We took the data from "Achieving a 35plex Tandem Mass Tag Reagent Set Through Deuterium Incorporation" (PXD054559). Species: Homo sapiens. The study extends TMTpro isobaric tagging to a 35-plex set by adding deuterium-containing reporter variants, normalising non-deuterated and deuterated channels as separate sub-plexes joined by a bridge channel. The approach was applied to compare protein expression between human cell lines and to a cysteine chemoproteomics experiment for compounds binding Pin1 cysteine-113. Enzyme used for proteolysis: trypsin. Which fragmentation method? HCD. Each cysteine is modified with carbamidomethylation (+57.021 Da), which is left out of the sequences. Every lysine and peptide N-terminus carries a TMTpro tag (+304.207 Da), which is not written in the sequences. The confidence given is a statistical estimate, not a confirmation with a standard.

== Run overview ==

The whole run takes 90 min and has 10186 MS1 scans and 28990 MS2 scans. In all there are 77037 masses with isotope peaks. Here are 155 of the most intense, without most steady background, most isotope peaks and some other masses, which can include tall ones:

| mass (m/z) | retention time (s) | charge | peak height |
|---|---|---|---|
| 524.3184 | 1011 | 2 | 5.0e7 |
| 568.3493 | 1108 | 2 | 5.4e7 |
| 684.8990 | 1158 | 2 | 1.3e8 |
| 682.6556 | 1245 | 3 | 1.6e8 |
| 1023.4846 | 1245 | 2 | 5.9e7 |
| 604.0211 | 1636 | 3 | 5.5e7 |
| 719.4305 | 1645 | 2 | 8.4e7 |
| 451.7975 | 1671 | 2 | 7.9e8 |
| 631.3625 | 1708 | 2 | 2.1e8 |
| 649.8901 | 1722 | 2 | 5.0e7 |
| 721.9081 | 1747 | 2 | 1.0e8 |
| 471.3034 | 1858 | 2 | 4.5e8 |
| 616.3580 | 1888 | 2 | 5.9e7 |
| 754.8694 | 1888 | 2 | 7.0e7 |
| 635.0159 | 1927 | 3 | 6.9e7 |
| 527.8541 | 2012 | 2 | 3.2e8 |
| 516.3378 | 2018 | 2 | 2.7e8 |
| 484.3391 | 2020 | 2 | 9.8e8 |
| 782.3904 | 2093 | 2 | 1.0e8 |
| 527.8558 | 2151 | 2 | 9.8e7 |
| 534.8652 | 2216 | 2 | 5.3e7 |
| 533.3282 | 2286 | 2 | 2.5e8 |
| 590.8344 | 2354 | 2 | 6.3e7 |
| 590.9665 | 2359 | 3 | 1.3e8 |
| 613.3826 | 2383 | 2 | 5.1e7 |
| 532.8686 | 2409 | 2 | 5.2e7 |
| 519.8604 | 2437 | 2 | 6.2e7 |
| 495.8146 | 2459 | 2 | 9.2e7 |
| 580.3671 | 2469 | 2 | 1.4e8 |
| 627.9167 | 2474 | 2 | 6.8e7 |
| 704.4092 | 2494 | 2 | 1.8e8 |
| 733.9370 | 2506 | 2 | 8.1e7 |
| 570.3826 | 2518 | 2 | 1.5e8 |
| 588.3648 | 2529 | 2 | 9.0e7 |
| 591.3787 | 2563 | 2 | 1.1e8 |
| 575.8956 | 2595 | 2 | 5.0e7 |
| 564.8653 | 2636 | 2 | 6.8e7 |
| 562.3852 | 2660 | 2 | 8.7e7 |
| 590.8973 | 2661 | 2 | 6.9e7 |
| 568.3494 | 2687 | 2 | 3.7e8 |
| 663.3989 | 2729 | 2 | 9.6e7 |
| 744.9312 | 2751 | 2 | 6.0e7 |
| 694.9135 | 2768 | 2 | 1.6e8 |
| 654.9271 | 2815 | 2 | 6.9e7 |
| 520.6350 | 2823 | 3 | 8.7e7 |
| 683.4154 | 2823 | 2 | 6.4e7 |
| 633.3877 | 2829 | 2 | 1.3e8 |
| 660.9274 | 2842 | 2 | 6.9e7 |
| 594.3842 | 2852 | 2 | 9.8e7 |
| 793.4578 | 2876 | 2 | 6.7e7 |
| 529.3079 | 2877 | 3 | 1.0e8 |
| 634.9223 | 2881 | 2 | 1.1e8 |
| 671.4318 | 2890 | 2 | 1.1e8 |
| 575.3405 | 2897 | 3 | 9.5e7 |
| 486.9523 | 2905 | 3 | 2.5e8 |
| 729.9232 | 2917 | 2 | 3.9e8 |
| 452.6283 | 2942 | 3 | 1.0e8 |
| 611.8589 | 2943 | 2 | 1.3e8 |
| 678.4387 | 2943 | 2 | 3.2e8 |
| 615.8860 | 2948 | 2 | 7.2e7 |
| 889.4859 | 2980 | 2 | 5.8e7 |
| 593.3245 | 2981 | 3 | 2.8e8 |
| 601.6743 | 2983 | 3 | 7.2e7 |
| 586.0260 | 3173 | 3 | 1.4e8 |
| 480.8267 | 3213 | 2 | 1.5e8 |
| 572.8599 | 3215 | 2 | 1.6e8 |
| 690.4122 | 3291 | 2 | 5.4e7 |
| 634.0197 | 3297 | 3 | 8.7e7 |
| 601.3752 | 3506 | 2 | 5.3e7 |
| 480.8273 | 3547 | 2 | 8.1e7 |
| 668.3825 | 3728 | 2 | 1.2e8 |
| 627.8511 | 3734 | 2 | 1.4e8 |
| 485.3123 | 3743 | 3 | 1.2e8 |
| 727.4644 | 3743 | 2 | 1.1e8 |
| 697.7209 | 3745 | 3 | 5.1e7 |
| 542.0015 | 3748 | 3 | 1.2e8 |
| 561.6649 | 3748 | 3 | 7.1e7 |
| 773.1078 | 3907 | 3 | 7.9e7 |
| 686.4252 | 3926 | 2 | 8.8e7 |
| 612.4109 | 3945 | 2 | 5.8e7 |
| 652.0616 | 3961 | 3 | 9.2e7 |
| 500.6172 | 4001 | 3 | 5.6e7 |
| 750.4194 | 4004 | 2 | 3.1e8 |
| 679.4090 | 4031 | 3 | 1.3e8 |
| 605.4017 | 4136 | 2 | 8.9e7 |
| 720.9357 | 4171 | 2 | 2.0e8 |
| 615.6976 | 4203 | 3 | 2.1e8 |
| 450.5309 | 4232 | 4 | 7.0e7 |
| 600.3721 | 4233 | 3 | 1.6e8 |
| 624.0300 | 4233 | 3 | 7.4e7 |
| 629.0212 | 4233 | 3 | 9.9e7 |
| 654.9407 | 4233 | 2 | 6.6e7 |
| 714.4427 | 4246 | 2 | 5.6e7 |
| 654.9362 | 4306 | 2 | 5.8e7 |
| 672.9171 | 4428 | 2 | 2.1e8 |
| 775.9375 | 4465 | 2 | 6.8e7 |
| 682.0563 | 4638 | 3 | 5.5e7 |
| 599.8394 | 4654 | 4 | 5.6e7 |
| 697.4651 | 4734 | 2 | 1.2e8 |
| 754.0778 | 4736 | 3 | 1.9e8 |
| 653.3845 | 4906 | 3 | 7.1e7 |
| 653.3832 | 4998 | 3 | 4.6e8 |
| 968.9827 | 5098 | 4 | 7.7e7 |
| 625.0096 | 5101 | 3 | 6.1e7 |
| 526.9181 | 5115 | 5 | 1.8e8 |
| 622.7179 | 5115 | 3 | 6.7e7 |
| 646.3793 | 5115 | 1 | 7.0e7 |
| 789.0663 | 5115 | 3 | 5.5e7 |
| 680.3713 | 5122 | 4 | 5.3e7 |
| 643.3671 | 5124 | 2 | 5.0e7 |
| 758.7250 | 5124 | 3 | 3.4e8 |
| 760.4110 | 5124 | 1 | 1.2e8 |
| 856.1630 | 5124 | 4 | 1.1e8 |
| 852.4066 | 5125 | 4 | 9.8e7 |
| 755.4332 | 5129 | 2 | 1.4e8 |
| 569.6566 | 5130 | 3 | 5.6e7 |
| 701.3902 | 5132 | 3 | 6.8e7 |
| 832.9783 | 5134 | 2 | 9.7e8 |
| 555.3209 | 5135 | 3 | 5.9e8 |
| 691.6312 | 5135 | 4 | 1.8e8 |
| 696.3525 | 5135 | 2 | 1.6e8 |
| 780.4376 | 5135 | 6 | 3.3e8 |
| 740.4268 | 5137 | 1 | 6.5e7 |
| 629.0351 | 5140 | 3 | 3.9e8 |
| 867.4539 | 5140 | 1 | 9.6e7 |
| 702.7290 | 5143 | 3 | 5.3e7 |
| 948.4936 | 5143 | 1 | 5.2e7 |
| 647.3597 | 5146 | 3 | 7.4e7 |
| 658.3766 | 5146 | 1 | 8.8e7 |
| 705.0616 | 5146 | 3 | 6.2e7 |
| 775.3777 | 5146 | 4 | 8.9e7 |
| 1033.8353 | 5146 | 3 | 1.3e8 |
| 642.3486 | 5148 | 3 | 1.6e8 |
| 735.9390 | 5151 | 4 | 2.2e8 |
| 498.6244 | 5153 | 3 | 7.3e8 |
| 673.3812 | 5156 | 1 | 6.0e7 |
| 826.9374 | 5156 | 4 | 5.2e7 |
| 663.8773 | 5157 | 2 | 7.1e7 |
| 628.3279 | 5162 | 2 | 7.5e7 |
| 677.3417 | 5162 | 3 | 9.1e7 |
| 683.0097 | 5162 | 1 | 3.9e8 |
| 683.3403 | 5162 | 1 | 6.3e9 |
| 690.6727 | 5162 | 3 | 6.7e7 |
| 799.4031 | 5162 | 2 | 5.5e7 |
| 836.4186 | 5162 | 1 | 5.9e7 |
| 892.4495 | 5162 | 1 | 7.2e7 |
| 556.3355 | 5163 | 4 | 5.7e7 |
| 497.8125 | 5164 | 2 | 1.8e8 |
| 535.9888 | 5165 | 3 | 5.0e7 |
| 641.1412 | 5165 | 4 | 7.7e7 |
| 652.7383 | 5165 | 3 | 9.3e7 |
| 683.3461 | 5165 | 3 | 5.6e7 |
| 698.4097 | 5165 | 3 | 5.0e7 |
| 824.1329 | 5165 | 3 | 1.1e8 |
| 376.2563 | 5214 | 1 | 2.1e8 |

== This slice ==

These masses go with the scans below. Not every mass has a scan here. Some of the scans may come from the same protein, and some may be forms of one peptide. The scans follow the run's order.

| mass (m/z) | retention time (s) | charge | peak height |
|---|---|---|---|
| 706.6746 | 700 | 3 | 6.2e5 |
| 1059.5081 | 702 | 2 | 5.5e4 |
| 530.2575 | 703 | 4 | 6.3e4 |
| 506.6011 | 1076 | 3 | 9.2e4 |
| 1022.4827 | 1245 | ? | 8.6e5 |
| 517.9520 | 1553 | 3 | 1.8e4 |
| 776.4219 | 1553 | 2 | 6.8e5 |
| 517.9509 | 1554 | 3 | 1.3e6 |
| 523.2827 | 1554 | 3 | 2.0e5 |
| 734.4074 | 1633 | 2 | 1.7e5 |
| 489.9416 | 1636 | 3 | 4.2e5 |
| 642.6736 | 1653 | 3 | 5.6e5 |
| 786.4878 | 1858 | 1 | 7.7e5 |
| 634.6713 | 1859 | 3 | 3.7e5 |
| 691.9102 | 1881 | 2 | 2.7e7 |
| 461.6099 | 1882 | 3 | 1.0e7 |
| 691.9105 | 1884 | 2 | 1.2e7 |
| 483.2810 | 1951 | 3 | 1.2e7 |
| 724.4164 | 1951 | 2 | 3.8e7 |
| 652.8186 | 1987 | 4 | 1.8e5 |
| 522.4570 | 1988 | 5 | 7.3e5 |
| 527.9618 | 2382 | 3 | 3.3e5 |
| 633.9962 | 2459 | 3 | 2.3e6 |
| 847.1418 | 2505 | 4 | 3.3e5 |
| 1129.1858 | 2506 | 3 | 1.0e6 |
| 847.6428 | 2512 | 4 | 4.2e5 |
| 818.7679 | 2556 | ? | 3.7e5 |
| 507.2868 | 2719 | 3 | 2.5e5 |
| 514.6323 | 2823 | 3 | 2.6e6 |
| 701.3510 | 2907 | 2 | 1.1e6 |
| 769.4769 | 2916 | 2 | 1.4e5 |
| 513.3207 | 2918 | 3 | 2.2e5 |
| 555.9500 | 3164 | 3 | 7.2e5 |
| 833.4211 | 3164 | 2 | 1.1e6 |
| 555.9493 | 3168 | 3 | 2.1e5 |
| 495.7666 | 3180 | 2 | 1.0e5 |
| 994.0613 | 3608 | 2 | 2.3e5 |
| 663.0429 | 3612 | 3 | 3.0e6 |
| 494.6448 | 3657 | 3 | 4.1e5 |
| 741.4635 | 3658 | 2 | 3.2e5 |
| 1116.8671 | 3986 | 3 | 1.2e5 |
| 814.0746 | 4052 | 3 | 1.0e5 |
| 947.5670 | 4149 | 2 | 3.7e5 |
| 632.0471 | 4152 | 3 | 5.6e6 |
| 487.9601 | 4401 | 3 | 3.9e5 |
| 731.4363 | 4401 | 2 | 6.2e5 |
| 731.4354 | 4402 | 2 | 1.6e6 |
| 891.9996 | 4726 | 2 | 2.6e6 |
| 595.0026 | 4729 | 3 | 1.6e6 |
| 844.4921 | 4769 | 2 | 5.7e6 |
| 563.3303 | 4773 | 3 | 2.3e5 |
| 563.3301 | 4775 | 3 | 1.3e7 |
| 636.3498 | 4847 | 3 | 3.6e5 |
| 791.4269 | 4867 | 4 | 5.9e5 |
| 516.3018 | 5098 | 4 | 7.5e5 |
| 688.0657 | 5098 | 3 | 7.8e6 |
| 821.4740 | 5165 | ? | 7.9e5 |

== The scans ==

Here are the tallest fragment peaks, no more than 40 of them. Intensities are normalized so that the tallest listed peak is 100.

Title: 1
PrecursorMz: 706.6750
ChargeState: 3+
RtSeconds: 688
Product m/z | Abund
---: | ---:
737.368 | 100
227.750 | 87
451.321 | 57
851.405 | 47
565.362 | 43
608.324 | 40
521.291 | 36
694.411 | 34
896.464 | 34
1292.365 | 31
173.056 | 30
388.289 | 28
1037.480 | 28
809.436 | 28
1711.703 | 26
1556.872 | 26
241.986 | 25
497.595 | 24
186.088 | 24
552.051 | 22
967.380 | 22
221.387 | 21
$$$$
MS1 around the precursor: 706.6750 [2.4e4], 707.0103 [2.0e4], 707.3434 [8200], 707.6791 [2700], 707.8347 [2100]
Interpreted peaks:
451.321	y1
565.362	y2
694.411	y3
809.436	y4
896.464	y5
521.291	b2
608.324	b3
737.368	b4
851.405	b5
1037.480	b7
173.056	internal DG
186.088	internal NA
ID: DTSENADGQSDENK [very high]
Protein: Matrin-3 (MATR3, P43243)

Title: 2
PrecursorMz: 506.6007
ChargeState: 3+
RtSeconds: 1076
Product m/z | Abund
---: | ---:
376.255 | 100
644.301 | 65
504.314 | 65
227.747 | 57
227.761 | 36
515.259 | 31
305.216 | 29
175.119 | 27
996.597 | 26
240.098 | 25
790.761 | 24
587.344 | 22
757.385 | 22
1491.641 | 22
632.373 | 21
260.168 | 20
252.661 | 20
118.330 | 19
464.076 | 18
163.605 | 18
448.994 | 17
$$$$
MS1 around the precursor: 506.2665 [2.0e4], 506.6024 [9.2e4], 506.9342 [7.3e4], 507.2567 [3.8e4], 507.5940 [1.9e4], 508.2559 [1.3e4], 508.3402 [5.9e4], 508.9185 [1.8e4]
Interpreted peaks:
175.119	y1
515.259	y4
644.301	y5
757.385	y6
376.255	b1
504.314	b2
632.373	b3
305.216	intact tag
ID: AQQELEEQT(-18.01)R [low] or AQQELEE(-18.01)QTR [very low]
Protein: Moesin (MSN, P26038)

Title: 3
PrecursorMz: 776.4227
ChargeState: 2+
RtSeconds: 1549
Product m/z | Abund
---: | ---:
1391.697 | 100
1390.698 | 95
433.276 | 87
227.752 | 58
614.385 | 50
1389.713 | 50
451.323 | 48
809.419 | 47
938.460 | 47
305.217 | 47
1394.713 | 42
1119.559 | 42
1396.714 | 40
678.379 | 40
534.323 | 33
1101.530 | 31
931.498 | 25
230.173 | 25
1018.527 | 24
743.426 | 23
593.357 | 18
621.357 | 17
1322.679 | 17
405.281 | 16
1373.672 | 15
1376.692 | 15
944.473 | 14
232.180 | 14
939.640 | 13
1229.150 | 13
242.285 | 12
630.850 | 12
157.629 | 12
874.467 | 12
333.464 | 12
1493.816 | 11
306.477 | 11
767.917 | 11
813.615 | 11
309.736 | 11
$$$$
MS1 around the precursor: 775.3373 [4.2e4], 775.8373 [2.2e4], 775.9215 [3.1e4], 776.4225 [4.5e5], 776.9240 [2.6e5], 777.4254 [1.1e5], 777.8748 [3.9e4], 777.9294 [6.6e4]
Interpreted peaks:
451.323	y1
614.385	y2
743.426	y3
874.467	y4
931.498	y5
1018.527	y6
1119.559	y7
433.276	b1
534.323	b2
621.357	b3
678.379	b4
809.419	b5
938.460	b6
1101.530	b7
405.281	a1
593.357	a3
767.917	precursor-NH3++
305.217	intact tag
ID: QTSGMEYK [very high]
Protein: Calnexin (CANX, P27824)

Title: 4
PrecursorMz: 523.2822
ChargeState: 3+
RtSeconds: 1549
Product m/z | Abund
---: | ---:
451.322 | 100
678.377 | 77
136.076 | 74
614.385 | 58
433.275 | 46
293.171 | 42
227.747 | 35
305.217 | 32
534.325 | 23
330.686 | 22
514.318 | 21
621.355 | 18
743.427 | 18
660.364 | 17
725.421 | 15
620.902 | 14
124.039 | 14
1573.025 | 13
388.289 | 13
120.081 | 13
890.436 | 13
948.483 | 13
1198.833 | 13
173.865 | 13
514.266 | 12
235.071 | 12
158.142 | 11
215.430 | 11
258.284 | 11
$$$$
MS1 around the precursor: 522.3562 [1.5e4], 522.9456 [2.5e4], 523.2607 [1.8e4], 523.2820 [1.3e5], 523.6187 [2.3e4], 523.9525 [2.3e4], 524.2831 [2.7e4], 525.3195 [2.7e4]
Compared with scan 3, the neutral mass is about 15.99 Da heavier. Recurring here: scan 3's b1, b2, b3, b4, y1, y2 and y3.
Interpreted peaks:
451.322	y1
614.385	y2
743.427	y3
433.275	b1
534.325	b2
621.355	b3
678.377	b4
725.421	y3-H2O
660.364	b4-H2O
136.076	imm(Y)
305.217	intact tag
ID: QTSGM(+15.99)EYK [very high]
Protein: Calnexin (CANX, P27824)

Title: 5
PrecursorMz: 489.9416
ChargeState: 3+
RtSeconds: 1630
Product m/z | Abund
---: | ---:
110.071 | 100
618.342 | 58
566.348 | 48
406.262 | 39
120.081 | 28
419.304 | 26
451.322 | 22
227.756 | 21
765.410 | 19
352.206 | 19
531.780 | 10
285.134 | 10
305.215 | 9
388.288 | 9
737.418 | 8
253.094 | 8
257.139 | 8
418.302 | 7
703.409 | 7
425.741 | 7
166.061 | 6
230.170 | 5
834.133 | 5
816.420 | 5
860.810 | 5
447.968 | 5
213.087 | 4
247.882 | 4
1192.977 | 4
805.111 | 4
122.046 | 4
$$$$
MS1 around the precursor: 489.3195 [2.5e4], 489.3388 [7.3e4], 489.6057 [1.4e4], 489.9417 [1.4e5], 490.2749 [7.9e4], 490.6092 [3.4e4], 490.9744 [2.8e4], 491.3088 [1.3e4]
Interpreted peaks:
451.322	y1
566.348	y2
703.409	y3
352.206	y3++
425.741	y4++
531.780	y6++
406.262	b1
618.342	b3
765.410	b4
737.418	a4
213.087	internal PD
253.094	internal HD
257.139	internal FH-CO
285.134	internal FH
110.071	imm(H)
120.081	imm(F)
305.215	intact tag
ID: TPDFHDK [very high]
Protein: Cytochrome c oxidase subunit 7B, mitochondrial (COX7B, P24311)

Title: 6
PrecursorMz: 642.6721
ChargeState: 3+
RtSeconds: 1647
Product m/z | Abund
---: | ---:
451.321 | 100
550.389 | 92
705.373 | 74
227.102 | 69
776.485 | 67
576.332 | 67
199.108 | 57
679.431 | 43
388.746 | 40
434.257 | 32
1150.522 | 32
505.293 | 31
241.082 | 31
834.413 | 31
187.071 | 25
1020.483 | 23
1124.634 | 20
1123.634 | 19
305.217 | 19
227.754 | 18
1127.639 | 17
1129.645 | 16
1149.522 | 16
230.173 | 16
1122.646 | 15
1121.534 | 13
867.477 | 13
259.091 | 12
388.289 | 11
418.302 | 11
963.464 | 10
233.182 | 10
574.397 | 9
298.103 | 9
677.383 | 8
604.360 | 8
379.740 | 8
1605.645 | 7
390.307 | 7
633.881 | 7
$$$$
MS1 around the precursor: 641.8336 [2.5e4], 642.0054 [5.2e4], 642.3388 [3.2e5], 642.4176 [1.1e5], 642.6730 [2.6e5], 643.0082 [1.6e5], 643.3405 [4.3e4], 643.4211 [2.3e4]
Interpreted peaks:
451.321	y1
550.389	y2
679.431	y3
776.485	y4
388.746	y4++
434.257	b1
505.293	b2
576.332	b3
705.373	b4
834.413	b5
963.464	b6
1020.483	b7
1149.522	b8
379.740	y4-H2O++
677.383	a4
1121.534	a8
187.071	internal EG
199.108	internal EP-CO
227.102	internal EP
241.082	internal EE-H2O
259.091	internal EE
305.217	intact tag
1150.522	b8 isotope
ID: EAAEEEGEPEVK isolated at M+1 [very high]
Protein: Tyrosyl-DNA phosphodiesterase 2 (TDP2, O95551)

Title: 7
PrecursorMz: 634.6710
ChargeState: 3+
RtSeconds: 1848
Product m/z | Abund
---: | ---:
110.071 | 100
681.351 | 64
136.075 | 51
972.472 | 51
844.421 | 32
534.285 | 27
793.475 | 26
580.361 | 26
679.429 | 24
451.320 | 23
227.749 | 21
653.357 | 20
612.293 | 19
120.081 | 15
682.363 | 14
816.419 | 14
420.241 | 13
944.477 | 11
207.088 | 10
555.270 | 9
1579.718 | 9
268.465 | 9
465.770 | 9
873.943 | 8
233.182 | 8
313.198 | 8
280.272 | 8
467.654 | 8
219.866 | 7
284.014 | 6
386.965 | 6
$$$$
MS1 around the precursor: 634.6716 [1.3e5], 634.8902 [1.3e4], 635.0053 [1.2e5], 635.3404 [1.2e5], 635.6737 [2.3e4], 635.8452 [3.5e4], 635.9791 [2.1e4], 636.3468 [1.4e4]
Interpreted peaks:
451.320	y1
580.361	y2
679.429	y3
793.475	y4
465.770	y5++
420.241	b1
534.285	b2
681.351	b3
844.421	b4
972.472	b5
555.270	b6++
612.293	b7++
653.357	a3
816.419	a4
944.477	a5
110.071	imm(H)
120.081	imm(F)
136.075	imm(Y)
ID: DNFYQHNVEK [very high]
Protein: Poly(ADP-ribose) glycohydrolase (PARG, Q86W56)

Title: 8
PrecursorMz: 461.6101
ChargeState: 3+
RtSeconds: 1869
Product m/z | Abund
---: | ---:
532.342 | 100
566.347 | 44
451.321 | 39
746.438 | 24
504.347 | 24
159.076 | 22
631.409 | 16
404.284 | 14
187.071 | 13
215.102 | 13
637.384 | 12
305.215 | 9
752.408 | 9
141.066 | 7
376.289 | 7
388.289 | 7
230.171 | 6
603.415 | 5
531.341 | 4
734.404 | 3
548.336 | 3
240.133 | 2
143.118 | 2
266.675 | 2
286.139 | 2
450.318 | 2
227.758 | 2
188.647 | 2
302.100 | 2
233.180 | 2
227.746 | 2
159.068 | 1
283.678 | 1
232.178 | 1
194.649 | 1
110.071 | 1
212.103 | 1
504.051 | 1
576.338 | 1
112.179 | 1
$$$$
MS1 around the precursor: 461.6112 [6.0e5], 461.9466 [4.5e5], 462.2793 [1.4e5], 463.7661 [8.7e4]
Interpreted peaks:
451.321	y1
566.347	y2
283.678	y2++
637.384	y3
752.408	y4
404.284	b1
532.342	b3
631.409	b4
746.438	b5
548.336	y2-H2O
734.404	y4-H2O
376.289	a1
504.347	a3
603.415	a4
159.076	internal DA-CO
187.071	internal DA
215.102	internal VD
286.139	internal AVD
302.100	internal DAD
305.215	intact tag
ID: VGAVDADK [very high]
Protein: Protein disulfide-isomerase A6 (PDIA6, Q15084)

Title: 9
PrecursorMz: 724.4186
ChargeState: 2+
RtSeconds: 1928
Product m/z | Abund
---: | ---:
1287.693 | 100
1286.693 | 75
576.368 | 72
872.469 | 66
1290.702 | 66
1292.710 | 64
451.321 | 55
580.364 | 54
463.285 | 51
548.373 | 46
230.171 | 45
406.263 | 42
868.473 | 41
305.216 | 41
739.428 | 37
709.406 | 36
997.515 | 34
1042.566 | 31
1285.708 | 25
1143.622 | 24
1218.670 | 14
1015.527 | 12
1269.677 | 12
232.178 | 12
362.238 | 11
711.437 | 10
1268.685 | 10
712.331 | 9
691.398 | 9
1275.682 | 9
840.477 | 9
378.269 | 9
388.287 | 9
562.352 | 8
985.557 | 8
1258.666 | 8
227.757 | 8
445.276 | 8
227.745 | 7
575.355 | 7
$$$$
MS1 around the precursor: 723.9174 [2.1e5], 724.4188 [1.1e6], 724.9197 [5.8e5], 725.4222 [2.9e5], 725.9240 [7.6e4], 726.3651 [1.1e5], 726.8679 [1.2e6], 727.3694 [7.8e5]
Interpreted peaks:
451.321	y1
580.364	y2
709.406	y3
872.469	y4
985.557	y5
1042.566	y6
406.263	b1
463.285	b2
576.368	b3
739.428	b4
868.473	b5
997.515	b6
562.352	y2-H2O
691.398	y3-H2O
445.276	b2-H2O
378.269	a1
548.373	a3
711.437	a4
840.477	a5
305.216	intact tag
ID: TGIYEEK [very high]
Protein: Calnexin (CANX, P27824)

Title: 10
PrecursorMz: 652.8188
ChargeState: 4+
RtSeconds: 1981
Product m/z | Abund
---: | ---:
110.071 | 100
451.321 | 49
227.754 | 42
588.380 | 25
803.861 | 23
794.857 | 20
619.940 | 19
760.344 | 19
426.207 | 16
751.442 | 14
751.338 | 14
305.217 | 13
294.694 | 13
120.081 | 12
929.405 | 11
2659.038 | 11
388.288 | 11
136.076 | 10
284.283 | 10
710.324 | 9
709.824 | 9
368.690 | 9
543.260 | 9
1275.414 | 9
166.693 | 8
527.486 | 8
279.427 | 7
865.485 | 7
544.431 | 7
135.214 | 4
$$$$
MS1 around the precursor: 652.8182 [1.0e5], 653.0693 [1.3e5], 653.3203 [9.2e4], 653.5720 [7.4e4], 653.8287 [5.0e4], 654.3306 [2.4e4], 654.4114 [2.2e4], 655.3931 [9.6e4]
Interpreted peaks:
451.321	y1
588.380	y2
294.694	y2++
751.442	y3
865.485	y4
368.690	b3++
426.207	b4++
543.260	b6++
709.824	b9++
760.344	b10++
803.861	b11++
929.405	b13++
619.940	b13+++
751.338	b10-H2O++
794.857	b11-H2O++
110.071	imm(H)
120.081	imm(F)
136.076	imm(Y)
305.217	intact tag
710.324	b9++ isotope
ID: CRDDSFFGETSHNYHK [very high]
Protein: Matrin-3 (MATR3, P43243)

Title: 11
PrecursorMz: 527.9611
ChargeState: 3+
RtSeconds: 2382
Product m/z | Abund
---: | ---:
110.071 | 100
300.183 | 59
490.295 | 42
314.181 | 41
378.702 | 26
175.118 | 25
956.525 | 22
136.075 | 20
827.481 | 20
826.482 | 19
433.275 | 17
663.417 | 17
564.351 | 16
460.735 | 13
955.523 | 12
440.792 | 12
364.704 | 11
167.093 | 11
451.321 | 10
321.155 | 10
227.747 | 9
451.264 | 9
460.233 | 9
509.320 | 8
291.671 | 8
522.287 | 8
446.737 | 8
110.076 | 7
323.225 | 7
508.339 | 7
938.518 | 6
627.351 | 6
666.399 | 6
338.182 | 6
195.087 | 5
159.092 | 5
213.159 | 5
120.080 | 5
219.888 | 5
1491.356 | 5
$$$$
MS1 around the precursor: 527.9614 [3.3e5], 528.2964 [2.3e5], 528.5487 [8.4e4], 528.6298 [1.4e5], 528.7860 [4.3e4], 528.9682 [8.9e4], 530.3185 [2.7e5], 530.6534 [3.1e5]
Interpreted peaks:
175.118	y1
338.182	y2
451.264	y3
564.351	y4
663.417	y5
826.482	y6
955.523	y7
433.275	b1
490.295	b2
627.351	b3
314.181	b3++
378.702	b4++
460.233	b5++
321.155	y2-NH3
522.287	precursor-NH3+++
167.093	internal GH-CO
195.087	internal GH
213.159	internal VI
110.071	imm(H)
136.075	imm(Y)
ID: QGHEYVILYR [very high]
Protein: Autophagy-related protein 13 (ATG13, O75143)

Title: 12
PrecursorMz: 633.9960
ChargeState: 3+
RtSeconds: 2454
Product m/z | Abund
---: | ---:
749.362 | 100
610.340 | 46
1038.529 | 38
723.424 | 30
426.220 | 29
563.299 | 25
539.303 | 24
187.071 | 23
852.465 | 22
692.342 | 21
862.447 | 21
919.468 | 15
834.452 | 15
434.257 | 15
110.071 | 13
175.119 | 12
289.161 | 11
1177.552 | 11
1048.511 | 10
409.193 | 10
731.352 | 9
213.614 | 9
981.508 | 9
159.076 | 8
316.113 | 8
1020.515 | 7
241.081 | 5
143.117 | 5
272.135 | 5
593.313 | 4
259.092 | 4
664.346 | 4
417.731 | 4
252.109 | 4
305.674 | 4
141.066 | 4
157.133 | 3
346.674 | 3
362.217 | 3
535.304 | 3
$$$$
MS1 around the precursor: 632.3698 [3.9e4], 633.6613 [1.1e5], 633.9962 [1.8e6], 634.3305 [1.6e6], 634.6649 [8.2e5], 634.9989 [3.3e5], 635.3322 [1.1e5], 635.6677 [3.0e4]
Interpreted peaks:
175.119	y1
289.161	y2
426.220	y3
213.614	y3++
539.303	y4
610.340	y5
305.674	y5++
723.424	y6
362.217	y6++
852.465	y7
981.508	y8
1038.529	y9
434.257	b1
563.299	b2
692.342	b3
749.362	b4
862.447	b5
919.468	b6
1048.511	b7
1177.552	b8
272.135	y2-NH3
409.193	y3-NH3
593.313	y5-NH3
834.452	y7-H2O
417.731	y7-H2O++
1020.515	y9-H2O
731.352	b4-H2O
535.304	a2
664.346	a3
159.076	internal EG-CO
187.071	internal EG
241.081	internal EE-H2O
252.109	internal HN
259.092	internal EE
316.113	internal EEG
110.071	imm(H)
ID: EEEGIGEELAIHNR [very high]
Protein: Craniofacial development protein 1 (CFDP1, Q9UEE9)

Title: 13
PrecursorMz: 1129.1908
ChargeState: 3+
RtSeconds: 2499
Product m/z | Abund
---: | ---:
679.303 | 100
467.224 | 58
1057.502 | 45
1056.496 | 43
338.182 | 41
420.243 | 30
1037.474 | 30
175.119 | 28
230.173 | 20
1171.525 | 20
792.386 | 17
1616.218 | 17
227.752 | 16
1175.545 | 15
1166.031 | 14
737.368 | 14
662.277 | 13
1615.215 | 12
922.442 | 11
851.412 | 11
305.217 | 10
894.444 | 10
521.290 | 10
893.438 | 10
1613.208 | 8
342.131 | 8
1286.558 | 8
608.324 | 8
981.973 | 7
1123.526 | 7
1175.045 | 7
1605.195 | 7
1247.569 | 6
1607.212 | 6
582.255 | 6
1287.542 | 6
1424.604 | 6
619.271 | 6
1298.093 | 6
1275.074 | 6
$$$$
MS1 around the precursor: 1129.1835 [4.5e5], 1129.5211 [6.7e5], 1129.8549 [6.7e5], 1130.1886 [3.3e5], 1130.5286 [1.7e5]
Against scan 1, the neutral mass is about 1267.55 Da heavier. Recurring here: that scan's b2, b3, b4, b5 and b7.
Interpreted peaks:
175.119	y1
338.182	y2
467.224	y3
582.255	y4
679.303	y5
792.386	y6
893.438	y7
1056.496	y8
1171.525	y9
1286.558	y10
1175.045	y17++
420.243	b1
521.290	b2
608.324	b3
737.368	b4
851.412	b5
922.442	b6
1037.474	b7
1424.604	b11
662.277	y5-NH3
1166.031	y17-H2O++
894.444	a6
1123.526	precursor-NH3+++
342.131	internal PDE
305.217	intact tag
1057.502	y8 isotope
1175.545	y17++ isotope
ID: DTSENADGQSDENKDDYTIPDEYR [very high]
Protein: Matrin-3 (MATR3, P43243)

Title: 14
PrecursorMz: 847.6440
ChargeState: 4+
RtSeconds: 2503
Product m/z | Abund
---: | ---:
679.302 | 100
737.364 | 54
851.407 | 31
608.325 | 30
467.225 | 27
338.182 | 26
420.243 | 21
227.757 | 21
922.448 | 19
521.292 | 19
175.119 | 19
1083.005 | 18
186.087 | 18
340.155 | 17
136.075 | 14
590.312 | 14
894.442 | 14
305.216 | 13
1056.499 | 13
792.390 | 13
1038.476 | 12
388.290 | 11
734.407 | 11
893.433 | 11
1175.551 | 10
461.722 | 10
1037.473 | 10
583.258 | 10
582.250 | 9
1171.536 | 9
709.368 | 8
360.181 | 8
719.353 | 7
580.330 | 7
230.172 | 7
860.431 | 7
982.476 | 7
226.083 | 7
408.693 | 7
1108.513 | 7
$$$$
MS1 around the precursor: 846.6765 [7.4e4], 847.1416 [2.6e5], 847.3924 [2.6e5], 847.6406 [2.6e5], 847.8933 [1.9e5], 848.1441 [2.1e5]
Interpreted peaks:
175.119	y1
338.182	y2
467.225	y3
582.250	y4
679.302	y5
340.155	y5++
792.390	y6
893.433	y7
1056.499	y8
1171.536	y9
420.243	b1
521.292	b2
608.325	b3
737.364	b4
851.407	b5
922.448	b6
1037.473	b7
1038.476	y8-H2O
590.312	b3-H2O
719.353	b4-H2O
580.330	a3
709.368	a4
186.087	internal NA
136.075	imm(Y)
305.216	intact tag
583.258	y4 isotope
894.442	y7 isotope
ID: DTSENADGQSDENKDDYTIPDEYR isolated at M+2 [moderate] or DTSENADGQSDEN(+0.98)KDDYTIPDEYR isolated at M+1 [very low]
Protein: Matrin-3 (MATR3, P43243)

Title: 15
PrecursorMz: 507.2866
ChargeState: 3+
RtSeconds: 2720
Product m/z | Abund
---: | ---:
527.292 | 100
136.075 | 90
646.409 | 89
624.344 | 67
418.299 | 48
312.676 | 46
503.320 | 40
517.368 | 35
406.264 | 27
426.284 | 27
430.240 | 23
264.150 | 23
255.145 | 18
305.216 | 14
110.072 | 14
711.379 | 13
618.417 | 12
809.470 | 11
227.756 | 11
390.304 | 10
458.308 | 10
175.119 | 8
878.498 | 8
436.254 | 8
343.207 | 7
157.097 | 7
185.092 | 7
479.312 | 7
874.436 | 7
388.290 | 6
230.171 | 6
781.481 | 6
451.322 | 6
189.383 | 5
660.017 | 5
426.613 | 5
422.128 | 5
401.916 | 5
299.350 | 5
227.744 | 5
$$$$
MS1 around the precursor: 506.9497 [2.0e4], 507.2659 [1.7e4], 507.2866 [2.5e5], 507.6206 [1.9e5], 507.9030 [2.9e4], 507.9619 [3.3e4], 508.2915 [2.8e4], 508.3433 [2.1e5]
Interpreted peaks:
175.119	y1
343.207	y3
430.240	y4
527.292	y5
264.150	y5++
624.344	y6
312.676	y6++
711.379	y7
874.436	y8
418.299	b1
517.368	b2
646.409	b3
809.470	b4
255.145	y2-NH3
878.498	b5-H2O
390.304	a1
618.417	a3
781.481	a4
157.097	internal SP-CO
185.092	internal SP
136.075	imm(Y)
305.216	intact tag
ID: IVEYSPPSAPR [very high]
Protein: Isoform 2 of Bromodomain-containing protein 1 (BRD1, O95696-2) (or a close relative)

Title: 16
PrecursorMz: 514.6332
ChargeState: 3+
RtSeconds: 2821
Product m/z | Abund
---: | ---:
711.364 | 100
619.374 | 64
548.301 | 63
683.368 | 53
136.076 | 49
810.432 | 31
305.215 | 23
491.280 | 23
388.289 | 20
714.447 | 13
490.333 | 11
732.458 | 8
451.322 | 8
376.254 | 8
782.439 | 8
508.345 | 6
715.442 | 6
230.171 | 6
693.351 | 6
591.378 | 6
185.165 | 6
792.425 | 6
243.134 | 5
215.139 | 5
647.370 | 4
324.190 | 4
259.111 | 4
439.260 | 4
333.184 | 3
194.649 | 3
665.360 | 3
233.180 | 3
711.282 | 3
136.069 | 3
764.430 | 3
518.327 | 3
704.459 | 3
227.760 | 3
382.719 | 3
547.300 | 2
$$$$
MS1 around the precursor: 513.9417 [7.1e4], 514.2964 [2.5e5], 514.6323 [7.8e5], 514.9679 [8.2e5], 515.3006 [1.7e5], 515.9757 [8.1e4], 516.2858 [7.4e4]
Interpreted peaks:
451.322	y1
508.345	y2
619.374	y3
732.458	y4
376.254	b1
491.280	b2
548.301	b3
711.364	b4
810.432	b5
490.333	y2-H2O
714.447	y4-H2O
693.351	b4-H2O
792.425	b5-H2O
683.368	a4
782.439	a5
324.190	internal VLE(-18.01)
136.076	imm(Y)
305.215	intact tag
ID: ADGYVLE(-18.01)GK [high]
Protein: Small ribosomal subunit protein eS8 (RPS8, P62241)

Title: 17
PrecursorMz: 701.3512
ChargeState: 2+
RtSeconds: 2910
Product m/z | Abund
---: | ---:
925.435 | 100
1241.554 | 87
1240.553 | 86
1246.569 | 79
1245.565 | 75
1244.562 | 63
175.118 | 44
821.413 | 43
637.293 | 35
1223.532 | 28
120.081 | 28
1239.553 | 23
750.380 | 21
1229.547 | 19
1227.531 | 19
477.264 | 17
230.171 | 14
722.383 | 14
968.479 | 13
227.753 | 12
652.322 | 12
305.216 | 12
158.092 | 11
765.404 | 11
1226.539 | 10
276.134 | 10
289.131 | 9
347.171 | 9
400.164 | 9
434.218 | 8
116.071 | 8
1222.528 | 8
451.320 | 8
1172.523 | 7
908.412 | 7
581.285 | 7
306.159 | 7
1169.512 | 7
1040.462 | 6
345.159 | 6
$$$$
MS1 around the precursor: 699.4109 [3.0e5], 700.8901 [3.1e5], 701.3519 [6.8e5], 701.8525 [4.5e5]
Interpreted peaks:
175.118	y1
306.159	y2
434.218	y3
581.285	y4
652.322	y5
765.404	y6
925.435	y7
1040.462	y8
477.264	b2
637.293	b3
750.380	b4
821.413	b5
968.479	b6
158.092	y1-NH3
289.131	y2-NH3
908.412	y7-NH3
722.383	a4
345.159	internal CLA
347.171	internal AFQ
120.081	imm(F)
305.216	intact tag
ID: GDCLAFQMR [very high]
Protein: ADP-ribosylation factor-like protein 6-interacting protein 4 (ARL6IP4, Q66PJ3)

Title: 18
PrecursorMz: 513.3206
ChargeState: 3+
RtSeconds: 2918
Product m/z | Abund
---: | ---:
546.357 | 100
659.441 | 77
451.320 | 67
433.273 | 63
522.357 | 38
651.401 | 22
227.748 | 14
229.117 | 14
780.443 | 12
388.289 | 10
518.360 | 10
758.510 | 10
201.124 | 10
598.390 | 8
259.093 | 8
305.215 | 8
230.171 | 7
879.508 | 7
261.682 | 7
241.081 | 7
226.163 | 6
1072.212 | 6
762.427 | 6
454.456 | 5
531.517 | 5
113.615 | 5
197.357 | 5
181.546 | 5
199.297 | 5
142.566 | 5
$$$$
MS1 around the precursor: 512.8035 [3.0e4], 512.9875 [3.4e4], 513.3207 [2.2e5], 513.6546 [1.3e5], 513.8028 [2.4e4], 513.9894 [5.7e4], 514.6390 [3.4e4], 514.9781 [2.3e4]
Interpreted peaks:
451.320	y1
226.163	y1++
522.357	y2
261.682	y2++
651.401	y3
780.443	y4
879.508	y5
433.273	b1
546.357	b2
659.441	b3
758.510	b4
762.427	y4-H2O
518.360	a2
201.124	internal VE-CO
229.117	internal VE
241.081	internal EE-H2O
259.093	internal EE
305.215	intact tag
ID: QIIVEEAK [very high]
Protein: Cofilin-2 (CFL2, Q9Y281)

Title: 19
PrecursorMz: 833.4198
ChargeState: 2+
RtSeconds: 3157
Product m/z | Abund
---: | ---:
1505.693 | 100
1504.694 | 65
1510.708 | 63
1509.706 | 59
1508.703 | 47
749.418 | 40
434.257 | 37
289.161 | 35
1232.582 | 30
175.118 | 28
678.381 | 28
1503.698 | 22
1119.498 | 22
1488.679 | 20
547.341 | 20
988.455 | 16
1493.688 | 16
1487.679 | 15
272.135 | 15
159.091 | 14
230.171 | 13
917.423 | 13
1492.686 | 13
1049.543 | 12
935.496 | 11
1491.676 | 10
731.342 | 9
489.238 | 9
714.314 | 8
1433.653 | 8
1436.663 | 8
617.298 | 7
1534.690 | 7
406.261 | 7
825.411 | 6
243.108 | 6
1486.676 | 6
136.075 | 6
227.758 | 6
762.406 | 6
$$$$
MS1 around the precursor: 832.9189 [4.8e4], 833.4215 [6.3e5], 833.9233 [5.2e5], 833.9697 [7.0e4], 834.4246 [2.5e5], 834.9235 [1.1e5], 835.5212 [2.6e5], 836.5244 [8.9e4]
Interpreted peaks:
175.118	y1
289.161	y2
489.238	y4
617.298	y5
731.342	y6
917.423	y7
988.455	y8
1119.498	y9
1232.582	y10
434.257	b1
547.341	b2
678.381	b3
749.418	b4
935.496	b5
1049.543	b6
272.135	y2-NH3
714.314	y6-NH3
406.261	a1
243.108	internal NQ
159.091	imm(W)
ID: ELMAWNQAENR [very high]
Protein: Small ribosomal subunit protein mS26 (MRPS26, Q9BYN8)

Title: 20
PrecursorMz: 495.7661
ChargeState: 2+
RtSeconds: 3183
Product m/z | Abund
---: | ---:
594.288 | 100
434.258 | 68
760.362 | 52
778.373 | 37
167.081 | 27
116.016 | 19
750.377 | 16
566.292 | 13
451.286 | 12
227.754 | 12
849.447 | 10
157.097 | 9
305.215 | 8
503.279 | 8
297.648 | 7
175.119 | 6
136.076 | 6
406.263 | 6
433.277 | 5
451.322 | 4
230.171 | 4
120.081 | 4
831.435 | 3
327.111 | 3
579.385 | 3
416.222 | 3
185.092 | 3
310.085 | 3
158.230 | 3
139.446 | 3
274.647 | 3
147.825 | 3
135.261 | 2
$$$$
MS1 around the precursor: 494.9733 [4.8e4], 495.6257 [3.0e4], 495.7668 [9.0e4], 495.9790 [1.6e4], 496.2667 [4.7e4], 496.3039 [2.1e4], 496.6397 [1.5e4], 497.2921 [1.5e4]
Interpreted peaks: no ion series assigned
ID: none found

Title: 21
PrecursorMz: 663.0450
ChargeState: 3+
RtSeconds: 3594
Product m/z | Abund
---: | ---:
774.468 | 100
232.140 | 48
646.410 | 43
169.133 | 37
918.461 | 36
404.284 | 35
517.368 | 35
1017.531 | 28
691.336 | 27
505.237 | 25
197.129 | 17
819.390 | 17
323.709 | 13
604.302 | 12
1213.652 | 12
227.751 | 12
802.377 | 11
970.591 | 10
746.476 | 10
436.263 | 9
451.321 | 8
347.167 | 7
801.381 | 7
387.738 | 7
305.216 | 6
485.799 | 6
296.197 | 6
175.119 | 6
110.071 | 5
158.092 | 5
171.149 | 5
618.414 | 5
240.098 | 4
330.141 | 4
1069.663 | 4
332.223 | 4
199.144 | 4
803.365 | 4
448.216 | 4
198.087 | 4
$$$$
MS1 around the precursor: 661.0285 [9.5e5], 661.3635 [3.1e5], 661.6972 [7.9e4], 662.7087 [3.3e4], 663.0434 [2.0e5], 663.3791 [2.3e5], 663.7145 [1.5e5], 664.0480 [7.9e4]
Interpreted peaks:
175.119	y1
232.140	y2
347.167	y3
448.216	y4
505.237	y5
604.302	y6
691.336	y7
819.390	y8
918.461	y9
1017.531	y10
1213.652	y12
404.284	b1
517.368	b2
646.410	b3
774.468	b4
970.591	b6
1069.663	b7
158.092	y1-NH3
330.141	y3-NH3
801.381	y8-H2O
802.377	y8-NH3
618.414	a3
746.476	a4
169.133	internal PV-CO
171.149	internal VV-CO
197.129	internal PV
199.144	internal VV
296.197	internal PVV
305.216	intact tag
ID: VLEQPVVVQSVGTDGR [very high]
Protein: Large ribosomal subunit protein mL37 (MRPL37, Q9BZE1)

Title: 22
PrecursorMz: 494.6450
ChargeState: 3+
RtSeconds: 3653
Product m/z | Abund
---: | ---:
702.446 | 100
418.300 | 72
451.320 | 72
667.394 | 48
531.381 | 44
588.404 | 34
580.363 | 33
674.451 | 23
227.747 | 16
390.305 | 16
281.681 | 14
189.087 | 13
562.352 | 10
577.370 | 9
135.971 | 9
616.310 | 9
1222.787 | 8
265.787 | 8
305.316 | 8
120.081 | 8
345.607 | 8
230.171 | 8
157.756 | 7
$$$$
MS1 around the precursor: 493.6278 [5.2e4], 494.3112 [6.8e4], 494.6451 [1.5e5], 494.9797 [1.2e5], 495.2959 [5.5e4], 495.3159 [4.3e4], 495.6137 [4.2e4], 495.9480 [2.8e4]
Interpreted peaks:
451.320	y1
580.363	y2
667.394	y3
418.300	b1
531.381	b2
588.404	b3
702.446	b4
562.352	y2-H2O
281.681	y2-H2O++
390.305	a1
674.451	a4
ID: LIGNLSEK [very high]
Protein: Cytoskeleton-associated protein 5 (CKAP5, Q14008)

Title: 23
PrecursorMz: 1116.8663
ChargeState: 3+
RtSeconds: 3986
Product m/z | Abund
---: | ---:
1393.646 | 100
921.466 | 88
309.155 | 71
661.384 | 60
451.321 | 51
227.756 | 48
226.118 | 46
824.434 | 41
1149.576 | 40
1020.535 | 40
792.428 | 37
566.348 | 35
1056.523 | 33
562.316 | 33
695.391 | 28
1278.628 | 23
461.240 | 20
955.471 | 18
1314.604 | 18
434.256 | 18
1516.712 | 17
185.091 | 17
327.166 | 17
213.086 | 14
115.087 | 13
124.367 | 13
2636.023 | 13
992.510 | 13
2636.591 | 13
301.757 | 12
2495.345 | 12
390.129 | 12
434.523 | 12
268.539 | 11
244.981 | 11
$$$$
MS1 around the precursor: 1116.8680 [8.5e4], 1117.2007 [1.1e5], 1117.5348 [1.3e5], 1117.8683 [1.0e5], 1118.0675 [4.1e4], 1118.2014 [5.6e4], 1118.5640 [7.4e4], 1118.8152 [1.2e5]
Interpreted peaks:
451.321	y1
566.348	y2
695.391	y3
824.434	y4
955.471	y5
1056.523	y6
1314.604	y8
1516.712	y10
434.256	b1
562.316	b2
661.384	b3
792.428	b4
921.466	b5
1020.535	b6
1149.576	b7
1278.628	b8
1393.646	b9
185.091	internal DP-CO
213.086	internal DP
226.118	internal PQ
309.155	internal PQT-H2O
327.166	internal PQT
ID: EQVMEVEEDPQTITTEETMEEDK [very high]
Protein: Ubiquitin carboxyl-terminal hydrolase 33 (USP33, Q8TEY7)

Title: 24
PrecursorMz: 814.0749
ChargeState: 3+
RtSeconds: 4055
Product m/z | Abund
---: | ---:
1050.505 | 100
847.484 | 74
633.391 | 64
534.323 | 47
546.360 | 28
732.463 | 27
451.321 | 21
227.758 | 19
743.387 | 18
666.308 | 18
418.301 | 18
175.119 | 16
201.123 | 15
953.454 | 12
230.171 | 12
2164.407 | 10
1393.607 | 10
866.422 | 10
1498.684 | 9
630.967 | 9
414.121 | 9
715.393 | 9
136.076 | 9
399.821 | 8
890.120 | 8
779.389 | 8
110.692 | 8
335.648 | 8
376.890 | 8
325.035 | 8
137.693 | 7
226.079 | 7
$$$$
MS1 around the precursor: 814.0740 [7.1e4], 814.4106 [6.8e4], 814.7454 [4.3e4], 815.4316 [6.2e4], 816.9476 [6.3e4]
Interpreted peaks:
175.119	y1
666.308	y5
779.389	y6
866.422	y7
953.454	y8
1050.505	y9
1393.607	y13
534.323	b3
633.391	b4
732.463	b5
847.484	b6
201.123	internal LS
ID: GTAVVDLSGNGDPSSICTVMR [very high]
Protein: Probable arginine--tRNA ligase, mitochondrial (RARS2, Q5T160)

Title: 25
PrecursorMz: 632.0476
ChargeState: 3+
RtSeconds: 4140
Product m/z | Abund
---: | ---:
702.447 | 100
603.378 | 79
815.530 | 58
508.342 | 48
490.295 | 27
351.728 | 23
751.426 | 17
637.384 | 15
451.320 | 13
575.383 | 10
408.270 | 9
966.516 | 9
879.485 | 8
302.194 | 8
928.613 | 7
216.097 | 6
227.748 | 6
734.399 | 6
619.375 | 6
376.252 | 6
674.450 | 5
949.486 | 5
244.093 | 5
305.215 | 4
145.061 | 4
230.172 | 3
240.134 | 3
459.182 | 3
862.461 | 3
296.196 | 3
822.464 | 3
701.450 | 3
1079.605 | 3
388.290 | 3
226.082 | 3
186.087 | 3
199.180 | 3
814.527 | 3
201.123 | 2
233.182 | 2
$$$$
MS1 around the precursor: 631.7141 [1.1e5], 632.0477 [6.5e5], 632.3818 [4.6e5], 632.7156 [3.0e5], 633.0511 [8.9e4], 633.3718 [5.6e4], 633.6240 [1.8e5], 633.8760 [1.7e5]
Interpreted peaks:
451.320	y1
508.342	y2
637.384	y3
751.426	y4
822.464	y5
879.485	y6
966.516	y7
1079.605	y8
376.252	b1
490.295	b2
603.378	b3
702.447	b4
815.530	b5
928.613	b6
619.375	y3-H2O
734.399	y4-NH3
862.461	y6-NH3
949.486	y7-NH3
575.383	a3
674.450	a4
145.061	internal SG
186.087	internal AN
201.123	internal LS
216.097	internal SGA
226.082	internal NE-H2O
244.093	internal NE
305.215	intact tag
ID: ANLVLLSGANEGK [very high]
Protein: Nardilysin (NRDC, O43847)

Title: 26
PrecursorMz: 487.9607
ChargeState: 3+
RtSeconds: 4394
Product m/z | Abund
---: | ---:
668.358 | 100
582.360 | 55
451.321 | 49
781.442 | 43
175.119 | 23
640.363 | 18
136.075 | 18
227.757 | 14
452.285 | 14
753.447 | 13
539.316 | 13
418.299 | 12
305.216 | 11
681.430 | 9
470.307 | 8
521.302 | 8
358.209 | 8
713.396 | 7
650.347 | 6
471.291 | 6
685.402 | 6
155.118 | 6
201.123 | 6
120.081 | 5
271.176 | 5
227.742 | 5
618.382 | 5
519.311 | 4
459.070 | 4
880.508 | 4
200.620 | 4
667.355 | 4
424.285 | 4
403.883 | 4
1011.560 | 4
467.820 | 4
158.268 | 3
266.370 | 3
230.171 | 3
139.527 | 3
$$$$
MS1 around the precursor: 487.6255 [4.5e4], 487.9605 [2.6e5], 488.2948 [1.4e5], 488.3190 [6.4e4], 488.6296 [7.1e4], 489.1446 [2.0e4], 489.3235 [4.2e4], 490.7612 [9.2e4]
Interpreted peaks:
451.321	y1
582.360	y2
681.430	y3
452.285	b1
539.316	b2
668.358	b3
781.442	b4
880.508	b5
1011.560	b6
521.302	b2-H2O
650.347	b3-H2O
424.285	a1
640.363	a3
753.447	a4
120.081	imm(F)
305.216	intact tag
ID: FSELVMK [very high]
Protein: Cytoskeleton-associated protein 5 (CKAP5, Q14008)

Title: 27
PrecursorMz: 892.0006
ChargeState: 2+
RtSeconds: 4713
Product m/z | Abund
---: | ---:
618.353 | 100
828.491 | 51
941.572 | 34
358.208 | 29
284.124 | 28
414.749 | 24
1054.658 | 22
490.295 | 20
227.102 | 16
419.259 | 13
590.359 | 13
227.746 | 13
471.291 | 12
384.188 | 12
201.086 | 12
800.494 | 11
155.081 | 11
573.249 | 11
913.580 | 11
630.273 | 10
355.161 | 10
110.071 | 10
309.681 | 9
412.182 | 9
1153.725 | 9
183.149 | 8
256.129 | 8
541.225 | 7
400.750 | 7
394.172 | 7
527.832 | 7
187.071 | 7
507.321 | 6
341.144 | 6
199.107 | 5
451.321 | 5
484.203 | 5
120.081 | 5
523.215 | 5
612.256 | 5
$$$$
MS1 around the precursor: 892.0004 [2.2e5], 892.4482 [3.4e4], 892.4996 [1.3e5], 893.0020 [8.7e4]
Interpreted peaks:
573.249	y6
630.273	y7
419.259	b1
490.295	b2
618.353	b3
828.491	b5
941.572	b6
1054.658	b7
1153.725	b8
201.086	y2-H2O
612.256	y7-H2O
590.359	a3
800.494	a5
913.580	a6
155.081	internal GP
187.071	internal EG
199.107	internal PE-CO
227.102	internal PE
284.124	internal GPE
341.144	internal GPEG
355.161	internal PEGA
484.203	internal PEGAE
ID: NAQPLLLVGPEGAEA [very high]
Protein: Tripartite motif-containing protein 72 (TRIM72, Q6ZMU5)

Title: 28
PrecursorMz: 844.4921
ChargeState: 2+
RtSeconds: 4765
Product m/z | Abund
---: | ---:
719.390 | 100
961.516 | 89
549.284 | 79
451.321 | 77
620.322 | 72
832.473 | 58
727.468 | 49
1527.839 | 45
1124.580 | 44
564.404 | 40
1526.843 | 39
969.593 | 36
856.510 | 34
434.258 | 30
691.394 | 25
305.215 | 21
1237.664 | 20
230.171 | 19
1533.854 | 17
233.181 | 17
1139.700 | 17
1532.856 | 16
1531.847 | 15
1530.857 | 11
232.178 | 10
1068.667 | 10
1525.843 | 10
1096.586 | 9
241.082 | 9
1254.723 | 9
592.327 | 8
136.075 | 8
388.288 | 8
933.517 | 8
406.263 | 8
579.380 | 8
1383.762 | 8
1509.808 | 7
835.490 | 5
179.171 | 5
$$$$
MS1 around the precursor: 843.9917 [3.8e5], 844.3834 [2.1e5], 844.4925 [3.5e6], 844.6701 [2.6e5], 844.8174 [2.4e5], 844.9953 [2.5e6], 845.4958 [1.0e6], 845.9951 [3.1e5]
Interpreted peaks:
451.321	y1
564.404	y2
727.468	y3
856.510	y4
969.593	y5
1068.667	y6
1139.700	y7
1254.723	y8
434.258	b1
549.284	b2
620.322	b3
719.390	b4
832.473	b5
961.516	b6
1124.580	b7
1237.664	b8
406.263	a1
592.327	a3
691.394	a4
933.517	a6
1096.586	a7
835.490	precursor-H2O++
136.075	imm(Y)
305.215	intact tag
ID: EDAVLEYLK [very high]
Protein: Moesin (MSN, P26038)

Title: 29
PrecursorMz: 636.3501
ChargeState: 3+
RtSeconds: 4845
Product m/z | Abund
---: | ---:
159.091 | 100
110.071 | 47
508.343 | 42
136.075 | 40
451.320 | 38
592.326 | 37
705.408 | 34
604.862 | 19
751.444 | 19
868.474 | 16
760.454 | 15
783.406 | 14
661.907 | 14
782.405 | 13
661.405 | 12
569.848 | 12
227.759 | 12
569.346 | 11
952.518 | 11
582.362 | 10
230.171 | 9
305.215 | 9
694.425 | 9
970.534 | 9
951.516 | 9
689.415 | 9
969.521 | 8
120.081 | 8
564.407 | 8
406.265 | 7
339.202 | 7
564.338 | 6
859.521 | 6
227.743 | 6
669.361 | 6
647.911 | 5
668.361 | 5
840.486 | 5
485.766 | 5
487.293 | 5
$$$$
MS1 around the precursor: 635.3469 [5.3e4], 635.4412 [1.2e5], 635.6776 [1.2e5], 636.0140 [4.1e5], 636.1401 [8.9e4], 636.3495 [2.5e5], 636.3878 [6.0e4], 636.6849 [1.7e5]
Interpreted peaks:
451.320	y1
508.343	y2
694.425	y3
751.444	y4
406.265	b1
592.326	b3
705.408	b4
868.474	b5
969.521	b6
339.202	y3-NH3++
951.516	b6-H2O
564.338	a3
136.075	imm(Y)
159.091	imm(W)
305.215	intact tag
952.518	b6-H2O isotope
ID: TGELYTWGWGK isolated at M+1 [very high]
Protein: RCC1 domain-containing protein 1 (RCCD1, A6NED2)

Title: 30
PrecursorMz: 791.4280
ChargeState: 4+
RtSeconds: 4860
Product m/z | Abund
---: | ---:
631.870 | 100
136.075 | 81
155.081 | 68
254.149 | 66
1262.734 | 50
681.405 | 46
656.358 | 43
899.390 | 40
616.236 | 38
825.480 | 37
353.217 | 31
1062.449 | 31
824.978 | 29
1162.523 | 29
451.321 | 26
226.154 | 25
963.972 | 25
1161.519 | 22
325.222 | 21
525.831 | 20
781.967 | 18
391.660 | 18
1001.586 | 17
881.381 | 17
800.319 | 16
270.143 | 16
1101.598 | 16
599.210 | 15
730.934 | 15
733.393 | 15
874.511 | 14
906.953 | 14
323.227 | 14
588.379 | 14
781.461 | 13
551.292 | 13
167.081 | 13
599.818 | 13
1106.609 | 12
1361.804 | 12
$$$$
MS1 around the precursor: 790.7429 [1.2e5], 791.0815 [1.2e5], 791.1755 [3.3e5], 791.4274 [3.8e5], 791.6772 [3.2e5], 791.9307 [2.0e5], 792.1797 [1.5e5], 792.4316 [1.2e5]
Interpreted peaks: no ion series assigned
ID: unassigned

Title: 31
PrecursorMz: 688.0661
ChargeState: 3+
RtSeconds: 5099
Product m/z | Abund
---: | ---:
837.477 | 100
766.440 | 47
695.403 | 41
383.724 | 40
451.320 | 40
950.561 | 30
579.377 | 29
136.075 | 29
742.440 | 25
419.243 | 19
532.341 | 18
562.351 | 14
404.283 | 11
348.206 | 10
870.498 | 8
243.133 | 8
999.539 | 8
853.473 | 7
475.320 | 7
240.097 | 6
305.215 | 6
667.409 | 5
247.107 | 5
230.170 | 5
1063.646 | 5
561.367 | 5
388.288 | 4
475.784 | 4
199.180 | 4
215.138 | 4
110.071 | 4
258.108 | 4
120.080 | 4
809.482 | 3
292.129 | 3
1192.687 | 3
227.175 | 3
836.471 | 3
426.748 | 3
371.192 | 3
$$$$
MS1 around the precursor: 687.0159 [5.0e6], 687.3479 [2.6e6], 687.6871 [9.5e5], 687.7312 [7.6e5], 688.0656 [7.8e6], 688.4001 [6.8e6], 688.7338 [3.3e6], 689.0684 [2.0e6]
Interpreted peaks:
451.320	y1
579.377	y2
742.440	y3
870.498	y4
999.539	y5
404.283	b1
475.320	b2
532.341	b3
695.403	b4
766.440	b5
837.477	b6
950.561	b7
1063.646	b8
1192.687	b9
561.367	y2-H2O
562.351	y2-NH3
853.473	y4-NH3
667.409	a4
809.482	a6
199.180	internal LL-CO
215.138	internal LE-CO
227.175	internal LL
240.097	internal EQ-H2O
243.133	internal LE
258.108	internal EQ
292.129	internal QY
371.192	internal LEQ
136.075	imm(Y)
305.215	intact tag
ID: VAGYAALLEQYQK [very high]
Protein: Alpha-soluble NSF attachment protein (NAPA, P54920)

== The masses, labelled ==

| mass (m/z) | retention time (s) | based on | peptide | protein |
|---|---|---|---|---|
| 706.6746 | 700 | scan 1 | DTSENADGQSDENK | MATR3 |
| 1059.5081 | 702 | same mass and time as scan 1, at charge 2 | DTSENADGQSDENK | MATR3 |
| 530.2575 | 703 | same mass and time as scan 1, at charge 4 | DTSENADGQSDENK | MATR3 |
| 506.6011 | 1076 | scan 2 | AQQELEEQT(-18.01)R (site uncertain) | MSN |
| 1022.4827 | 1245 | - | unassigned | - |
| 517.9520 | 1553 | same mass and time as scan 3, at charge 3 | QTSGMEYK | CANX |
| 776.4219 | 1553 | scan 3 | QTSGMEYK | CANX |
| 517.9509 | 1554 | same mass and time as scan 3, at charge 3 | QTSGMEYK | CANX |
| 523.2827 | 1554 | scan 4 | QTSGM(+15.99)EYK | CANX |
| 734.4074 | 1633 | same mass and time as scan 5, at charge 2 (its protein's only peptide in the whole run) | TPDFHDK | COX7B (rests on one peptide) |
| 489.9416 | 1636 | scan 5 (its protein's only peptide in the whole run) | TPDFHDK | COX7B (rests on one peptide) |
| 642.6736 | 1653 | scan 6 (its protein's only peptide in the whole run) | EAAEEEGEPEVK isolated at M+1 | TDP2 (rests on one peptide) |
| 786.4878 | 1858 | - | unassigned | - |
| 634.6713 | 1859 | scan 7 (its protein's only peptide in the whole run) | DNFYQHNVEK | PARG (rests on one peptide) |
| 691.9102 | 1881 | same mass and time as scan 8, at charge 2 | VGAVDADK | PDIA6 |
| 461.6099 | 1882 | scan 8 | VGAVDADK | PDIA6 |
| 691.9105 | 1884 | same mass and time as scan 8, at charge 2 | VGAVDADK | PDIA6 |
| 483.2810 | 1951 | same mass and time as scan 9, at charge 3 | TGIYEEK | CANX |
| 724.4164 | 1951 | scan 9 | TGIYEEK | CANX |
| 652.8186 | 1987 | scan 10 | CRDDSFFGETSHNYHK | MATR3 |
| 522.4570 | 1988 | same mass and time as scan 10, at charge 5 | CRDDSFFGETSHNYHK | MATR3 |
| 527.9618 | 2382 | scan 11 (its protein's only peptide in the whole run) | QGHEYVILYR | ATG13 (rests on one peptide) |
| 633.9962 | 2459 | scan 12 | EEEGIGEELAIHNR | CFDP1 |
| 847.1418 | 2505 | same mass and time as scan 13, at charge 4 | DTSENADGQSDENKDDYTIPDEYR | MATR3 |
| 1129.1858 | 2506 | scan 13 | DTSENADGQSDENKDDYTIPDEYR | MATR3 |
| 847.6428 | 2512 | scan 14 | DTSENADGQSDENKDDYTIPDEYR isolated at M+2 (uncertain) | MATR3 |
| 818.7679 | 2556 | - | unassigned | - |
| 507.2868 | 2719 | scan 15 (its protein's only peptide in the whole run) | IVEYSPPSAPR | BRD1 (or a close relative) (rests on one peptide) |
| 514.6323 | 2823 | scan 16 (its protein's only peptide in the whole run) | ADGYVLE(-18.01)GK | RPS8 (rests on one peptide) |
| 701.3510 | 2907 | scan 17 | GDCLAFQMR | ARL6IP4 |
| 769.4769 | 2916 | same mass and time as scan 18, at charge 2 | QIIVEEAK | CFL2 |
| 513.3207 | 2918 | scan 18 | QIIVEEAK | CFL2 |
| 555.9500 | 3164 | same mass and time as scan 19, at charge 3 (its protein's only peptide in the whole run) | ELMAWNQAENR | MRPS26 (rests on one peptide) |
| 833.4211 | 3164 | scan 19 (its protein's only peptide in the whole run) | ELMAWNQAENR | MRPS26 (rests on one peptide) |
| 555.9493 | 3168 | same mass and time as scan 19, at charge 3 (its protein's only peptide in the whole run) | ELMAWNQAENR | MRPS26 (rests on one peptide) |
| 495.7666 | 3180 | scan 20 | unassigned | - |
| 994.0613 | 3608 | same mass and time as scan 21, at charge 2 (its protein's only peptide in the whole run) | VLEQPVVVQSVGTDGR | MRPL37 (rests on one peptide) |
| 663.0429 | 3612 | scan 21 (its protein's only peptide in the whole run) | VLEQPVVVQSVGTDGR | MRPL37 (rests on one peptide) |
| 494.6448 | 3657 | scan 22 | LIGNLSEK | CKAP5 |
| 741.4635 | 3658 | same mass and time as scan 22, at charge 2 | LIGNLSEK | CKAP5 |
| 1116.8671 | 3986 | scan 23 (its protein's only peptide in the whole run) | EQVMEVEEDPQTITTEETMEEDK | USP33 (rests on one peptide) |
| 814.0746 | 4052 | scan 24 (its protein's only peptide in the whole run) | GTAVVDLSGNGDPSSICTVMR | RARS2 (rests on one peptide) |
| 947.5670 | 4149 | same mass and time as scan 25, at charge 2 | ANLVLLSGANEGK | NRDC |
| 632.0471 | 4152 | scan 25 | ANLVLLSGANEGK | NRDC |
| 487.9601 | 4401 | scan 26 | FSELVMK | CKAP5 |
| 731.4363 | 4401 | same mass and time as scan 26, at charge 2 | FSELVMK | CKAP5 |
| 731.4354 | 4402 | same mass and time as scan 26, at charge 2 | FSELVMK | CKAP5 |
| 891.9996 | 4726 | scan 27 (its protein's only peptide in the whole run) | NAQPLLLVGPEGAEA | TRIM72 (rests on one peptide) |
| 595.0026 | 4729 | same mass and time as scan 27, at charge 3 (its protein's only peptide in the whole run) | NAQPLLLVGPEGAEA | TRIM72 (rests on one peptide) |
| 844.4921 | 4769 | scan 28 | EDAVLEYLK | MSN |
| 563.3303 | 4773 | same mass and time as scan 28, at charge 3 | EDAVLEYLK | MSN |
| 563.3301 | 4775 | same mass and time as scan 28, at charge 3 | EDAVLEYLK | MSN |
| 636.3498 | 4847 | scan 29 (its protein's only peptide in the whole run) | TGELYTWGWGK isolated at M+1 | RCCD1 (rests on one peptide) |
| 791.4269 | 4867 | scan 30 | unassigned | - |
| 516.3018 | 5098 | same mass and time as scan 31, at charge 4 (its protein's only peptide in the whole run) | VAGYAALLEQYQK | NAPA (rests on one peptide) |
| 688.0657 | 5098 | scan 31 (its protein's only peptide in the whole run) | VAGYAALLEQYQK | NAPA (rests on one peptide) |
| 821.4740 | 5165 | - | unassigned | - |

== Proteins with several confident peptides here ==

- Scans 1, 10, 13 and 14: 3 peptides of Matrin-3 (MATR3, P43243). These scans cover residues 230-245 and 757-780 of its 847 residues.
- Scans 2 and 28: 2 peptides of Moesin (MSN, P26038). These scans cover residues 185-193 and 361-370 of its 577 residues.
- Scans 3, 4 and 9: 2 peptides of Calnexin (CANX, P27824). These scans cover residues 211-217 and 508-515 of its 592 residues.
- Scans 22 and 26: 2 peptides of Cytoskeleton-associated protein 5 (CKAP5, Q14008). These scans cover residues 1404-1411 and 1705-1711 of its 2032 residues.